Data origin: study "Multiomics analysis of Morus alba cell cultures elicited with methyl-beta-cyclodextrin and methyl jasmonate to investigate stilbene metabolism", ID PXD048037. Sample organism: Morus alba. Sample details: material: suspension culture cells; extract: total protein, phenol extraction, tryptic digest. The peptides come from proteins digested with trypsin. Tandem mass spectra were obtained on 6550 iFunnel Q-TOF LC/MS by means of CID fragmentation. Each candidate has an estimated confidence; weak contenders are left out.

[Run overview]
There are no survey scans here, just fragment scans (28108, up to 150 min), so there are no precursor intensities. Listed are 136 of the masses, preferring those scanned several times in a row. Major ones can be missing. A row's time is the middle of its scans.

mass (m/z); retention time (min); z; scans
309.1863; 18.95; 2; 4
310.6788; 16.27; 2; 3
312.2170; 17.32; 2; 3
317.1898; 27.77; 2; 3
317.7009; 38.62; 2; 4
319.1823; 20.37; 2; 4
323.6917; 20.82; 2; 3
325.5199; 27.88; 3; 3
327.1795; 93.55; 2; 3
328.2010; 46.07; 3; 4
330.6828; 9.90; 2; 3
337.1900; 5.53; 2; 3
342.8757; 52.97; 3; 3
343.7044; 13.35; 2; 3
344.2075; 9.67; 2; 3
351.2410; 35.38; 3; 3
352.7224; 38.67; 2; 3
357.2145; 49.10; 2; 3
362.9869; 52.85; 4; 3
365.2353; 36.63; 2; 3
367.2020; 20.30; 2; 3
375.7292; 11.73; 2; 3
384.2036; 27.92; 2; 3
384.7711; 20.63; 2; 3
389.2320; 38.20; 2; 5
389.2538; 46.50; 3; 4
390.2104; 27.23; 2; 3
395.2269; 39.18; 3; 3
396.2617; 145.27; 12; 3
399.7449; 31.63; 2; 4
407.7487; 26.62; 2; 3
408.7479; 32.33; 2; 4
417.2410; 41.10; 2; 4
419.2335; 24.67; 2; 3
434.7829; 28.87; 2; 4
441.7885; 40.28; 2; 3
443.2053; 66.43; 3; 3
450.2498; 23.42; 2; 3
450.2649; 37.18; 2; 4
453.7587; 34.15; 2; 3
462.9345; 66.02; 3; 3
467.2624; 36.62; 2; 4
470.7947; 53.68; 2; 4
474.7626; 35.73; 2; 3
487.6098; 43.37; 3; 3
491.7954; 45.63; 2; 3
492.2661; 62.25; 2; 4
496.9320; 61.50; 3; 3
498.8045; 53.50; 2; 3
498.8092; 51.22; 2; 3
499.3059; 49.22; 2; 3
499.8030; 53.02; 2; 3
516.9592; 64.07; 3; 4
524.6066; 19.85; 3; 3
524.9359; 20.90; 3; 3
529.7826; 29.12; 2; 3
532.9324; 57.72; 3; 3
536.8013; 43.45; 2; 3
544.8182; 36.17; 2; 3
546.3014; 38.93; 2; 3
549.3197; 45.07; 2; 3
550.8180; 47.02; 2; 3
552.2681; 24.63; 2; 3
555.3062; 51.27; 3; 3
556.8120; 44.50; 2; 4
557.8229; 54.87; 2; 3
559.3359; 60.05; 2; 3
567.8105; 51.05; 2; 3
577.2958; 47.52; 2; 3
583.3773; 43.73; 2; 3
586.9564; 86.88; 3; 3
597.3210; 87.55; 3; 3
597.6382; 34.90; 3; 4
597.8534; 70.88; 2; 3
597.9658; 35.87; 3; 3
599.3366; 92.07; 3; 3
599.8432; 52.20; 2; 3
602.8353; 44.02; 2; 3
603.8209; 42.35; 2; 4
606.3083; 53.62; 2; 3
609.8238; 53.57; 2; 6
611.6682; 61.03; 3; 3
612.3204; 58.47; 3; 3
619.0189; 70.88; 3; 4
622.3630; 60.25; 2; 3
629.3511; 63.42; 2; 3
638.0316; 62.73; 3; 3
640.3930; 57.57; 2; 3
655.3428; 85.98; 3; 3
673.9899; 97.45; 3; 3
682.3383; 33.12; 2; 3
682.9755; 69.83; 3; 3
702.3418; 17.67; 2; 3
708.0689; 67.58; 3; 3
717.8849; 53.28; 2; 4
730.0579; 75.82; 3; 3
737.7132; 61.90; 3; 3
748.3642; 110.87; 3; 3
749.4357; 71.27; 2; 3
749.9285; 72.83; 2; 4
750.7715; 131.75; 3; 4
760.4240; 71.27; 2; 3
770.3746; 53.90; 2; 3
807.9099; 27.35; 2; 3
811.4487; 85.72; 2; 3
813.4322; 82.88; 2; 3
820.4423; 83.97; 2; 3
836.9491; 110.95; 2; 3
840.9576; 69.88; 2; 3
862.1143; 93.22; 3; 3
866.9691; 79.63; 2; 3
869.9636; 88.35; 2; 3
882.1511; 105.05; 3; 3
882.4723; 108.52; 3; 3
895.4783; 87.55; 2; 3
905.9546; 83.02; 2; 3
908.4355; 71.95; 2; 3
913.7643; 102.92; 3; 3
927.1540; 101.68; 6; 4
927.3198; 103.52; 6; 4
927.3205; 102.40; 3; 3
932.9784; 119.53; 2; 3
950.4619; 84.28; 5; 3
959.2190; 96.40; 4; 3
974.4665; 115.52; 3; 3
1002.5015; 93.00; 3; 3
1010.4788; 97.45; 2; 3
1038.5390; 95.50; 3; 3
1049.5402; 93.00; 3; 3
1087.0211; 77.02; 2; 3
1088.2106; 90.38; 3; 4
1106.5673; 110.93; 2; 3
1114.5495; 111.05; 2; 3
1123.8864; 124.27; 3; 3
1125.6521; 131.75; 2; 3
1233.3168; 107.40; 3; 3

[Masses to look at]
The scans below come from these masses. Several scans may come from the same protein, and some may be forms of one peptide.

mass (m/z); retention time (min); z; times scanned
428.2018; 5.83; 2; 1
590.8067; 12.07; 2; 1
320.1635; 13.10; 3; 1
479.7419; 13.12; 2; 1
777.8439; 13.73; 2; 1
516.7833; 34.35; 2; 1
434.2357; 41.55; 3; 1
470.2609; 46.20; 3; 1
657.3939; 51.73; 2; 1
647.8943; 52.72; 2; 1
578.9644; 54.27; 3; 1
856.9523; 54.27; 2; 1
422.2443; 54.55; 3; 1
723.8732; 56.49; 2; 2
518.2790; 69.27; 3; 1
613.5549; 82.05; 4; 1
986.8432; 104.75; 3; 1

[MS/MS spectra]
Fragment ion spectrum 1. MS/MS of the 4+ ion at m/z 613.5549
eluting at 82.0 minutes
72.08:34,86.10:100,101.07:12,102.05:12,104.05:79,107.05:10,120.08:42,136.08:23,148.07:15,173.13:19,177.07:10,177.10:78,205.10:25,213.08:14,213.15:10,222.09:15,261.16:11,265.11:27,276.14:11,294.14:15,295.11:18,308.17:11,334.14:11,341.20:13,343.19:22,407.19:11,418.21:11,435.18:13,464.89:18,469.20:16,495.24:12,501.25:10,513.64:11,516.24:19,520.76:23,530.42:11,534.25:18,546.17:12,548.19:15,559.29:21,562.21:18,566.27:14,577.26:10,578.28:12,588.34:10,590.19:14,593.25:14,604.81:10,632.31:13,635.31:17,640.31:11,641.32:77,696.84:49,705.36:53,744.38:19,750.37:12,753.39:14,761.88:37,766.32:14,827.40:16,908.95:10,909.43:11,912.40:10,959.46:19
Explained peaks: 72.08 = immonium V, 86.10 = immonium L/I, 102.05 = immonium E, 104.05 = immonium M, 120.08 = immonium F, 136.08 = immonium Y, 177.10 = a2, 205.10 = b2, 334.14 = b3, 341.20 = y3, 407.19 = a4, 435.18 = b4, 516.24 = b5-18, 534.25 = b5, 559.29 = y5, 632.31 = y12-18^2, 635.31 = b6, 641.32 = y12^2, 696.84 = y13-17^2, 705.36 = y13^2, 753.39 = y14-17^2, 761.88 = y14^2, 827.40 = y15^2, 908.95 = y16^2, 959.46 = y17^2
Possible identities: {"GFETVTYMLQGAITHQDFAGHK": "90%"}
Protein: Pirin-like protein (L484_021745, W9RWF5, Morus notabilis)

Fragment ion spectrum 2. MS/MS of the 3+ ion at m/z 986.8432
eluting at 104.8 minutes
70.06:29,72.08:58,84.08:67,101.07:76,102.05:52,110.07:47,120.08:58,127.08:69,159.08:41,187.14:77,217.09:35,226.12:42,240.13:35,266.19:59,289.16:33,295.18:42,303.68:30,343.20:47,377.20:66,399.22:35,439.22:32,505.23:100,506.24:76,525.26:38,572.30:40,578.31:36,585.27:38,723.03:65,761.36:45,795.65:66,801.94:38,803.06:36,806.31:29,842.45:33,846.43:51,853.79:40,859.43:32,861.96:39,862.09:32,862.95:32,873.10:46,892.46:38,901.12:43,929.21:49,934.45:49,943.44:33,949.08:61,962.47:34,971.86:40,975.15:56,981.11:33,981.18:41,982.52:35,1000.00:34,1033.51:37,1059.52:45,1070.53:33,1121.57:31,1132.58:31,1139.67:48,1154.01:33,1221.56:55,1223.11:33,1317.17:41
Explained peaks: no assignments
Possible identities: no confident match

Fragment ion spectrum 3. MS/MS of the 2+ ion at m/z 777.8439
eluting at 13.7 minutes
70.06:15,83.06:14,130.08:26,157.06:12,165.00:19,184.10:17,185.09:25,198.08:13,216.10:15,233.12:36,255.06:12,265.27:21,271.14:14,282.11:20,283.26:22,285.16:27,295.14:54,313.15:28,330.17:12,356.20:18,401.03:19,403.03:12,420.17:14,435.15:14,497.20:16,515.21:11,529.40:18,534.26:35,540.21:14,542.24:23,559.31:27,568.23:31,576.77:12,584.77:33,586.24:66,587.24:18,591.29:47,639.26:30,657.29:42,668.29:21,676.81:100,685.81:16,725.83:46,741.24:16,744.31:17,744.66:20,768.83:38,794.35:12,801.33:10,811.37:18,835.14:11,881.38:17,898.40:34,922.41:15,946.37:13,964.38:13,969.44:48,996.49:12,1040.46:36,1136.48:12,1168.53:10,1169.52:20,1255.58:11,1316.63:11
Explained peaks: 70.06 = immonium P, 185.09 = internal PS, 271.14 = internal QAA, 282.11 = b3-18, 497.20 = b5-18, 515.21 = b5, 534.26 = y5, 568.23 = b6-18, 584.77 = y12^2, 586.24 = b6, 591.29 = y6, 657.29 = b7, 676.81 = y14^2, 744.31 = b8, 768.83 = parent-18^2, 794.35 = y8-17, 801.33 = b9, 811.37 = y8, 881.38 = y9-17, 898.40 = y9, 969.44 = y10, 1040.46 = y11, 1168.53 = y12
Possible identities: {"SDPSQAASGYGGSQSR": "99%"}
Protein: DAZ-associated protein 1 (L484_005944, W9QSX8, Morus notabilis)

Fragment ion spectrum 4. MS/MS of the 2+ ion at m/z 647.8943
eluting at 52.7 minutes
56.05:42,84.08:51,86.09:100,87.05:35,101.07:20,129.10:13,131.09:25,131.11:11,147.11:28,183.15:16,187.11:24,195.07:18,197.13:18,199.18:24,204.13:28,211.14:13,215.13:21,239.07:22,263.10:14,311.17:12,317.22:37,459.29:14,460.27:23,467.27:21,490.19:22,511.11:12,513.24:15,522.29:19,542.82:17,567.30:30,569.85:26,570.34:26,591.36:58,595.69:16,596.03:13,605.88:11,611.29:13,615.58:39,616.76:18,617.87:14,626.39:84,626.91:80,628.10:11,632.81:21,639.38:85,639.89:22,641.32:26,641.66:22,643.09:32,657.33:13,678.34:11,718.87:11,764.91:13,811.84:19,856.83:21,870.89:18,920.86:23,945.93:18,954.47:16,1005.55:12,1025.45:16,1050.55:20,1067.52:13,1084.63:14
Explained peaks: no assignments
Possible identities: unassigned

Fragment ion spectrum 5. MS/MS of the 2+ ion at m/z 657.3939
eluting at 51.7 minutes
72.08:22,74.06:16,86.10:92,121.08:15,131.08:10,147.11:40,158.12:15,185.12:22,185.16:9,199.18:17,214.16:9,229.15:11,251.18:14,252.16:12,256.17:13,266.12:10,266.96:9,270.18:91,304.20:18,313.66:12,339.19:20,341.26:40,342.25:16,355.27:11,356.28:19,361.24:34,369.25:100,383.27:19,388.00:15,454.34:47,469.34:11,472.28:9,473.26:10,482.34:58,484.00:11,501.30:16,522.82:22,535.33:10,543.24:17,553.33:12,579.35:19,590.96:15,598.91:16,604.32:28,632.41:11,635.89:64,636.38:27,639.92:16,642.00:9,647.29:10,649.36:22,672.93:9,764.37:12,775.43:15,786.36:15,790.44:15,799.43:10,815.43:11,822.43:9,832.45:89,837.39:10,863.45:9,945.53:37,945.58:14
Explained peaks: 72.08 = immonium V, 74.06 = immonium T, 86.10 = immonium L/I, 147.11 = y1, 270.18 = b3, 341.26 = a4, 361.24 = y3, 369.25 = b4, 383.27 = internal GLVI, 454.34 = a5, 472.28 = y4-18, 473.26 = y4-17, 482.34 = b5, 579.35 = y11^2, 604.32 = y6, 775.43 = y7, 815.43 = y8-17, 832.45 = y8, 945.53 = y9
Possible identities: {"VGLVIGK[Carbamyl]GGETIK": "90%"}
Protein: Far upstream element-binding protein 2 (L484_019523, W9R3G4, Morus notabilis)

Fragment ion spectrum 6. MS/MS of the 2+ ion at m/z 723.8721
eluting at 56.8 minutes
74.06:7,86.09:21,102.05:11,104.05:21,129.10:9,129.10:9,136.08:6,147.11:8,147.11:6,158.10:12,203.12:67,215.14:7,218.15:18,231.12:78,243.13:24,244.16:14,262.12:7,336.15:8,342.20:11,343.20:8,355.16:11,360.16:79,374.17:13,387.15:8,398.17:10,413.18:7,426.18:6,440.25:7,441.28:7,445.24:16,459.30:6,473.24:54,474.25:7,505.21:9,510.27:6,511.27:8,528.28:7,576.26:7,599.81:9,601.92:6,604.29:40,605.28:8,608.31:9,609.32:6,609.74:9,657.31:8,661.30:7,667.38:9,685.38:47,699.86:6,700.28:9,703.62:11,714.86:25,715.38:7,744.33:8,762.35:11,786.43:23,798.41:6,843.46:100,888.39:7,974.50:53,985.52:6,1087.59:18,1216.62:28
Explained peaks: 86.09 = immonium L/I, 104.05 = immonium M, 129.10 = y1-18, 147.11 = y1, 203.12 = a2, 215.14 = internal EL-28, 218.15 = y2, 231.12 = b2, 243.13 = internal EL, 342.20 = internal VEL, 343.20 = y6^2, 355.16 = internal PEQ, 360.16 = b3, 374.17 = internal ELM, 441.28 = y4-18, 459.30 = y4, 473.24 = b4, 599.81 = y11-18^2, 604.29 = b5, 661.30 = b6, 667.38 = y6-18, 685.38 = y6, 714.86 = parent-18^2, 744.33 = b7-18, 762.35 = b7, 786.43 = y7, 843.46 = y8, 974.50 = y9, 1087.59 = y10, 1216.62 = y11
Possible identities: {"MVELMGTPEQIAK": "99%"}
Protein: Far upstream element-binding protein 2 (L484_019523, W9R3G4, Morus notabilis)

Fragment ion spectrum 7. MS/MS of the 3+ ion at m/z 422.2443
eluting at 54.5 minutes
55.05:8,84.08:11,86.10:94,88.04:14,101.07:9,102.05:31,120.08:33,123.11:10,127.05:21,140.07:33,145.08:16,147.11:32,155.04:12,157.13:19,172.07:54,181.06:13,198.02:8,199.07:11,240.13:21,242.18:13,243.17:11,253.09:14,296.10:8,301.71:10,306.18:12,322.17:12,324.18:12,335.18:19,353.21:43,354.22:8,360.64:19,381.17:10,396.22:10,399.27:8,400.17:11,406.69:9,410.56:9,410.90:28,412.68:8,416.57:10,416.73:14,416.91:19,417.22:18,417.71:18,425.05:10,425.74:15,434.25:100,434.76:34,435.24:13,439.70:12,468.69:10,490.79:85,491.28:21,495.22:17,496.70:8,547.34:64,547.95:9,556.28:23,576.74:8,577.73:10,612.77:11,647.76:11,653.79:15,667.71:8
Explained peaks: 84.08 = immonium K-17, 86.10 = immonium L/I, 88.04 = immonium D, 102.05 = immonium E, 147.11 = y1, 155.04 = b2-17, 172.07 = b2, 242.18 = y2-18, 243.17 = y2-17, 381.17 = b7-18^2, 416.57 = parent-17^3, 425.74 = y7-17^2, 434.25 = y7^2, 490.79 = y8^2, 495.22 = internal IDHE, 547.34 = y9^2
Possible identities: {"GNLIDHELLIK": "70%"}
Protein: Zinc finger CCCH domain-containing protein 6 (L484_019404, W9RQS9, Morus notabilis), if the peptide is right

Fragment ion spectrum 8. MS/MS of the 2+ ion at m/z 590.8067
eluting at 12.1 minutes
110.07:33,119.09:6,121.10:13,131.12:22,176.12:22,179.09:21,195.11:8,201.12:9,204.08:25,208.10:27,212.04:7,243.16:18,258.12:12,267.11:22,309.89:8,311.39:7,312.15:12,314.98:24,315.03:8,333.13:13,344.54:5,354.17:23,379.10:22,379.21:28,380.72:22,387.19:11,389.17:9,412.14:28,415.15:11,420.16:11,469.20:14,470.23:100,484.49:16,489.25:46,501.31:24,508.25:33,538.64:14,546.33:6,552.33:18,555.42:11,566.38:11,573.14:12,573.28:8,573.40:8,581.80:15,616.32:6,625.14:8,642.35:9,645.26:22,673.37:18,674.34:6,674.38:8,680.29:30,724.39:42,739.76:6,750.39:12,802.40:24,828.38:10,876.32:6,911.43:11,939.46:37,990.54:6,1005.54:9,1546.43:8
Explained peaks: 110.07 = immonium H, 379.21 = b3, 470.23 = y9^2, 501.31 = y5, 508.25 = b4, 581.80 = parent-18^2, 673.37 = y7, 680.29 = b6, 802.40 = y8, 939.46 = y9
Possible identities: {"LQHEGDGAVVR": "90%"}
Protein: Pirin-like protein (L484_021745, W9RWF5, Morus notabilis)

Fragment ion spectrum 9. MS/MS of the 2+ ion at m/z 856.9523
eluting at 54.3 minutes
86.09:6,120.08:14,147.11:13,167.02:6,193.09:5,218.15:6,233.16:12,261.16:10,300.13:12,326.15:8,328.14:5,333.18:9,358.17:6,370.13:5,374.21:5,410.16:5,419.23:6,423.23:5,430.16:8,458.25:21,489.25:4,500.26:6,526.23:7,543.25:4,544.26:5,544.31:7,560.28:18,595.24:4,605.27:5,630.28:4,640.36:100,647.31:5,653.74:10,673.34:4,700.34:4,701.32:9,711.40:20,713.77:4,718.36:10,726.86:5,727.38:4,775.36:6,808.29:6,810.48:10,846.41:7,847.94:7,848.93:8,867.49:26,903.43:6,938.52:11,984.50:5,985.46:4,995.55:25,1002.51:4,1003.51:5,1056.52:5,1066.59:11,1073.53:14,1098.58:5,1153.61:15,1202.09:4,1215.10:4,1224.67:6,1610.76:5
Explained peaks: 86.09 = immonium L/I, 120.08 = immonium F, 147.11 = y1, 218.15 = y2, 233.16 = a2, 261.16 = b2, 300.13 = internal NNA, 333.18 = y3, 358.17 = b3-17, 489.25 = b4, 543.25 = b5-17, 560.28 = b5, 630.28 = b6-17, 640.36 = y6, 647.31 = b6, 700.34 = b7-18, 701.32 = b7-17, 711.40 = y7, 718.36 = b7, 775.36 = b8, 810.48 = y8, 846.41 = b9, 847.94 = parent-18^2, 867.49 = y9, 903.43 = b10, 938.52 = y10, 984.50 = b11-18, 985.46 = b11-17, 995.55 = y11, 1002.51 = b11, 1003.51 = b11+i, 1056.52 = b12-17, 1066.59 = y12, 1073.53 = b12, 1153.61 = y13, 1224.67 = y14
Possible identities: {"LFNNASAGAGVAPPLDAK": "99%"}
Protein: Far upstream element-binding protein 2 (L484_019523, W9R3G4, Morus notabilis)

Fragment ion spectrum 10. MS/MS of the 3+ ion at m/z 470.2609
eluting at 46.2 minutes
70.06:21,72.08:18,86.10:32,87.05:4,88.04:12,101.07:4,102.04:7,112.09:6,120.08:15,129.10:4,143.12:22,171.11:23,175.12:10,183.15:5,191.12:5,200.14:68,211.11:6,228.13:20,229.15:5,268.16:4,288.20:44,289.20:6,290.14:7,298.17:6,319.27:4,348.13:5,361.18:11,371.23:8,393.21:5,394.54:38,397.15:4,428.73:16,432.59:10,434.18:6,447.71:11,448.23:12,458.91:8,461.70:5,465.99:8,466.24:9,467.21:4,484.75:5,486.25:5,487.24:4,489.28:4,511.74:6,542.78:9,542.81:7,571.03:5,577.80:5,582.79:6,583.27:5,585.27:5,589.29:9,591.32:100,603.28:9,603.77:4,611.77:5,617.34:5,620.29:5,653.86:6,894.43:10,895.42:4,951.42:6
Explained peaks: 70.06 = immonium P, 86.10 = immonium L/I, 87.05 = a1, 88.04 = immonium D, 112.09 = immonium R-17, 175.12 = y1, 200.14 = a2, 228.13 = b2, 288.20 = y2, 393.21 = y6^2, 394.54 = y10^3, 428.73 = y7^2, 486.25 = y8^2, 542.78 = y9^2, 591.32 = y10^2
Possible identities: {"NLPLDARPEDLR": "90%"}
Protein: Serine/arginine-rich splicing factor 12 (L484_011280, W9RSB6, Morus notabilis)

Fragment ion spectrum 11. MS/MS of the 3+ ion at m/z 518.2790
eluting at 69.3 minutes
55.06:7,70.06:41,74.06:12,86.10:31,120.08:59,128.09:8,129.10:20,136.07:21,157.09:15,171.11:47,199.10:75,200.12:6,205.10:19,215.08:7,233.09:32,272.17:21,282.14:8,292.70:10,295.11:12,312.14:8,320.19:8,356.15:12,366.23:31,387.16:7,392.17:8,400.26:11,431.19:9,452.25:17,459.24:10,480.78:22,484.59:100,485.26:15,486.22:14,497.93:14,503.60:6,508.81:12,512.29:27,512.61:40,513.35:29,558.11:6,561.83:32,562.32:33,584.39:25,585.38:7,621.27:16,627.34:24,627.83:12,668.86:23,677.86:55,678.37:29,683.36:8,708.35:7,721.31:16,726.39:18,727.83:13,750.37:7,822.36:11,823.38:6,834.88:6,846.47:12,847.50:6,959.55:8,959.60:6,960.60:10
Explained peaks: 70.06 = immonium P, 74.06 = a1, 86.10 = immonium L/I, 120.08 = immonium F, 136.07 = immonium Y, 171.11 = a2, 199.10 = b2, 205.10 = internal TM-28, 233.09 = internal TM, 272.17 = y2, 282.14 = b3-18, 292.70 = y5^2, 366.23 = y6^2, 400.26 = y3, 431.19 = b4, 484.59 = y12^3, 512.61 = parent-17^3, 513.35 = y4, 561.83 = y9^2, 584.39 = y5, 627.34 = y10^2, 668.86 = y11-18^2, 677.86 = y11^2, 726.39 = y12^2, 822.36 = b7, 846.47 = y7, 959.55 = y8
Possible identities: {"TPTMYLDFALKPR": "99%"}
Protein: Pirin-like protein (L484_021745, W9RWF5, Morus notabilis)

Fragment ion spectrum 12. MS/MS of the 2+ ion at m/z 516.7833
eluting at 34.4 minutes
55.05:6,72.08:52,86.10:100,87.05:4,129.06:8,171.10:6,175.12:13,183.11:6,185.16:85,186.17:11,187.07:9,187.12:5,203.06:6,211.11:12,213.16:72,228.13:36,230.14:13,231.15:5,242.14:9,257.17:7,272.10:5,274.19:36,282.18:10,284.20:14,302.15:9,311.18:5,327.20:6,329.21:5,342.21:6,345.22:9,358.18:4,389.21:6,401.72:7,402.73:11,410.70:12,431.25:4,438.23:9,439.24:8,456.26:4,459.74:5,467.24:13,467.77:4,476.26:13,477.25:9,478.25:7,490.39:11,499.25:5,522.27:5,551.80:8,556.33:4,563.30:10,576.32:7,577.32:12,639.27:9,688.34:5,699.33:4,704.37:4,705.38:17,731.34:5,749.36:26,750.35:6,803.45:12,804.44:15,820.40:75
Explained peaks: 72.08 = immonium V, 86.10 = immonium L/I, 175.12 = y1, 185.16 = a2, 213.16 = b2, 284.20 = b3, 345.22 = y3, 410.70 = y8^2, 467.24 = y9^2, 476.26 = y4, 563.30 = y5, 688.34 = b7, 731.34 = y7-18, 749.36 = y7, 820.40 = y8
Possible identities: {"VIAGESMGIR": "90%"}
Protein: Pirin-like protein (L484_021745, W9RWF5, Morus notabilis)

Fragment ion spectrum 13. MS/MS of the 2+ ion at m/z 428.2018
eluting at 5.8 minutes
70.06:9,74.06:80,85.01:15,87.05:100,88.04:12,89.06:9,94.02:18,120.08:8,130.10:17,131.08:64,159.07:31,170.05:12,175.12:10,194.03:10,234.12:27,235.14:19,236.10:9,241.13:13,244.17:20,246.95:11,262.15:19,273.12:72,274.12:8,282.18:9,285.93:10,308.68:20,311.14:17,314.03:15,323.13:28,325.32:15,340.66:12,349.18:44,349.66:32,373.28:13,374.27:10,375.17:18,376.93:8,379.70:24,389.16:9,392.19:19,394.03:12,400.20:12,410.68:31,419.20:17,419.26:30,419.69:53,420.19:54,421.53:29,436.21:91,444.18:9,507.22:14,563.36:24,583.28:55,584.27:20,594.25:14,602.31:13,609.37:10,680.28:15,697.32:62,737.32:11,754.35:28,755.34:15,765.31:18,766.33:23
Explained peaks: 74.06 = a1, 87.05 = immonium N, 120.08 = immonium F, 131.08 = a2, 159.07 = b2, 175.12 = y1, 262.15 = y2, 273.12 = b3, 340.66 = y6-17^2, 349.18 = y3, 392.19 = a4, 419.20 = parent-18^2, 419.69 = parent-17^2, 420.19 = b4, 436.21 = y4, 507.22 = b5, 583.28 = y5, 594.25 = b6, 680.28 = y6-17, 697.32 = y6, 737.32 = y7-17, 754.35 = y7
Possible identities: {"TGNFSSSR": "99%"}
Protein: DAZ-associated protein 1 (L484_005944, W9QSX8, Morus notabilis)

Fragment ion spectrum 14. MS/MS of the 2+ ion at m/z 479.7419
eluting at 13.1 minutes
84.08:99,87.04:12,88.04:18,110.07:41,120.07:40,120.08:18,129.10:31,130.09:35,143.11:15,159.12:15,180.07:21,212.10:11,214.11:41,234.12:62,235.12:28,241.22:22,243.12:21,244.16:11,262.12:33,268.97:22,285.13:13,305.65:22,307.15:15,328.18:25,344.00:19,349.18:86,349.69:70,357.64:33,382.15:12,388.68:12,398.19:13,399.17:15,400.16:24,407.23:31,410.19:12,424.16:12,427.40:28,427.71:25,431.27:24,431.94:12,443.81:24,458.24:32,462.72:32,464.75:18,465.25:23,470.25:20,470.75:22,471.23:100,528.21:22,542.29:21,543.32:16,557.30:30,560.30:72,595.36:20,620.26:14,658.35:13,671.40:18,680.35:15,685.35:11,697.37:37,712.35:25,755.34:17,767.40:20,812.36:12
Explained peaks: 84.08 = immonium K-17, 110.07 = immonium H, 120.08 = immonium F, 129.10 = y1-18, 130.09 = y1-17, 234.12 = a2, 262.12 = b2, 349.18 = y6^2, 382.15 = b3-17, 399.17 = b3, 431.27 = y4, 471.23 = parent-17^2, 528.21 = b4, 542.29 = y5-18, 560.30 = y5, 680.35 = y6-17, 697.37 = y6, 755.34 = b6, 812.36 = b7
Possible identities: {"NFHELNGK": "95%"}
Protein: DAZ-associated protein 1 (L484_005944, W9QSX8, Morus notabilis)

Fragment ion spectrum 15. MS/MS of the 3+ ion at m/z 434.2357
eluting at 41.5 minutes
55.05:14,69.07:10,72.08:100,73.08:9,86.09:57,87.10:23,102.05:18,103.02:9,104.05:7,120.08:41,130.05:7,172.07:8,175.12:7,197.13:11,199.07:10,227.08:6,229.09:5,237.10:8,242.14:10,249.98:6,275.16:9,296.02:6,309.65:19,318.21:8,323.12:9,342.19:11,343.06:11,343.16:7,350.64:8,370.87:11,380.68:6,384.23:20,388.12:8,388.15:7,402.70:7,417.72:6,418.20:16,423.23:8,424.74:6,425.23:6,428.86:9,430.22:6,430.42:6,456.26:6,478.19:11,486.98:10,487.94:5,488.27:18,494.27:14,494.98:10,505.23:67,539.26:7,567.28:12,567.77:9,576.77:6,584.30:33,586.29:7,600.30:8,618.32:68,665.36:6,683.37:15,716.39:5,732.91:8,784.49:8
Explained peaks: 72.08 = immonium V, 73.08 = immonium V+i, 86.09 = immonium L/I, 175.12 = y1, 242.14 = b2, 343.16 = internal VNE, 418.20 = y3, 505.23 = y4, 567.28 = b5-17, 584.30 = b5, 600.30 = y5-18, 618.32 = y5, 665.36 = b6-18, 683.37 = b6
Possible identities: {"QLVNEVISENR": "99%"}
Protein: Far upstream element-binding protein 2 (L484_019523, W9R3G4, Morus notabilis)

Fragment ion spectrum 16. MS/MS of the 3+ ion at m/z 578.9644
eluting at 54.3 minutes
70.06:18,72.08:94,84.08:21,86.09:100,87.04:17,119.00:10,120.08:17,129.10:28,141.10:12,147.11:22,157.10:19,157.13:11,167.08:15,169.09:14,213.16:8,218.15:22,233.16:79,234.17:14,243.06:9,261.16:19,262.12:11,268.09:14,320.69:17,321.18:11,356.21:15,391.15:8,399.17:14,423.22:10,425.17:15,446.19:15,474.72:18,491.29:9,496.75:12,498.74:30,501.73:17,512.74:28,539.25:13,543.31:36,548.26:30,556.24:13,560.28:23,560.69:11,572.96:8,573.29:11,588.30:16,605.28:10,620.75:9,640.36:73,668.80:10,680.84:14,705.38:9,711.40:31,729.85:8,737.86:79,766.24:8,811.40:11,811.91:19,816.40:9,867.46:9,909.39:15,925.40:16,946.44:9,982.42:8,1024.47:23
Explained peaks: no assignments
Possible identities: none found

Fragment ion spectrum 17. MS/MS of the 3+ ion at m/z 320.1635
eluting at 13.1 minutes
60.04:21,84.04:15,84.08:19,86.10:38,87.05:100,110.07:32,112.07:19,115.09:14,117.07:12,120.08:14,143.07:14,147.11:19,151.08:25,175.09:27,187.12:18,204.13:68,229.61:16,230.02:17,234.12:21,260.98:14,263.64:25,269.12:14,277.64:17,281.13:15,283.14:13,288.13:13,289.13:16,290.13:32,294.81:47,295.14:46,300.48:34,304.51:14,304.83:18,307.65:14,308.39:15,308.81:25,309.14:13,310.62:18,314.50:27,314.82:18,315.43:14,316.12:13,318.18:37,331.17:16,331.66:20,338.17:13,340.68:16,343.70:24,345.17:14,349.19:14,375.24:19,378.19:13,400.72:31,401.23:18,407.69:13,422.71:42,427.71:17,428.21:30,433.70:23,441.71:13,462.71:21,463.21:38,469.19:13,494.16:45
Explained peaks: 84.08 = immonium K-17, 86.10 = immonium L/I, 87.05 = a1, 110.07 = immonium H, 120.08 = immonium F, 147.11 = y1, 151.08 = y3-17^2, 204.13 = y2, 234.12 = a2, 318.18 = y3, 340.68 = y6-17^2, 349.19 = y6^2, 422.71 = y7^2
Possible identities: {"NFHELNGK": "95%"}
Protein: DAZ-associated protein 1 (L484_005944, W9QSX8, Morus notabilis)

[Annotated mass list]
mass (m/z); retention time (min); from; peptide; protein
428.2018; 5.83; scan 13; TGNFSSSR; DAZ-associated protein 1 (W9QSX8)
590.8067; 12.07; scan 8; LQHEGDGAVVR; Pirin-like protein (W9RWF5)
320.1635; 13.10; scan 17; NFHELNGK; DAZ-associated protein 1 (W9QSX8)
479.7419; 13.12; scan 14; NFHELNGK; DAZ-associated protein 1 (W9QSX8)
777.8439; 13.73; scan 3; SDPSQAASGYGGSQSR; DAZ-associated protein 1 (W9QSX8)
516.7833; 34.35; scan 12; VIAGESMGIR; Pirin-like protein (W9RWF5)
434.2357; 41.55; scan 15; QLVNEVISENR; Far upstream element-binding protein 2 (W9R3G4)
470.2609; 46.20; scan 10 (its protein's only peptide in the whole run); NLPLDARPEDLR; Serine/arginine-rich splicing factor 12 (W9RSB6) (rests on one peptide)
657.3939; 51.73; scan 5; VGLVIGK[Carbamyl]GGETIK; Far upstream element-binding protein 2 (W9R3G4)
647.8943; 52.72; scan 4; unassigned; -
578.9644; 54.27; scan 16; unassigned; -
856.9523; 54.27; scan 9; LFNNASAGAGVAPPLDAK; Far upstream element-binding protein 2 (W9R3G4)
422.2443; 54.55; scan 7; GNLIDHELLIK (uncertain); Zinc finger CCCH domain-containing protein 6 (W9RQS9), if the peptide is right
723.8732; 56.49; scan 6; MVELMGTPEQIAK; Far upstream element-binding protein 2 (W9R3G4)
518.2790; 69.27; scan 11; TPTMYLDFALKPR; Pirin-like protein (W9RWF5)
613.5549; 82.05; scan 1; GFETVTYMLQGAITHQDFAGHK; Pirin-like protein (W9RWF5)
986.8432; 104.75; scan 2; unassigned; -

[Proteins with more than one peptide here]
- Scans 1, 8, 11 and 12: 4 peptides of Pirin-like protein (L484_021745, W9RWF5, Morus notabilis). These scans cover residues 24-34, 69-90, 159-168 and 175-187 of its 294 residues.
- Scans 3, 13, 14 and 17: 3 peptides of DAZ-associated protein 1 (L484_005944, W9QSX8, Morus notabilis). These scans cover residues 92-99, 171-178 and 412-427 of its 429 residues.
- Scans 5, 6, 9 and 15: 4 peptides of Far upstream element-binding protein 2 (L484_019523, W9R3G4, Morus notabilis). These scans cover residues 74-91, 185-197, 239-251 and 293-303 of its 692 residues.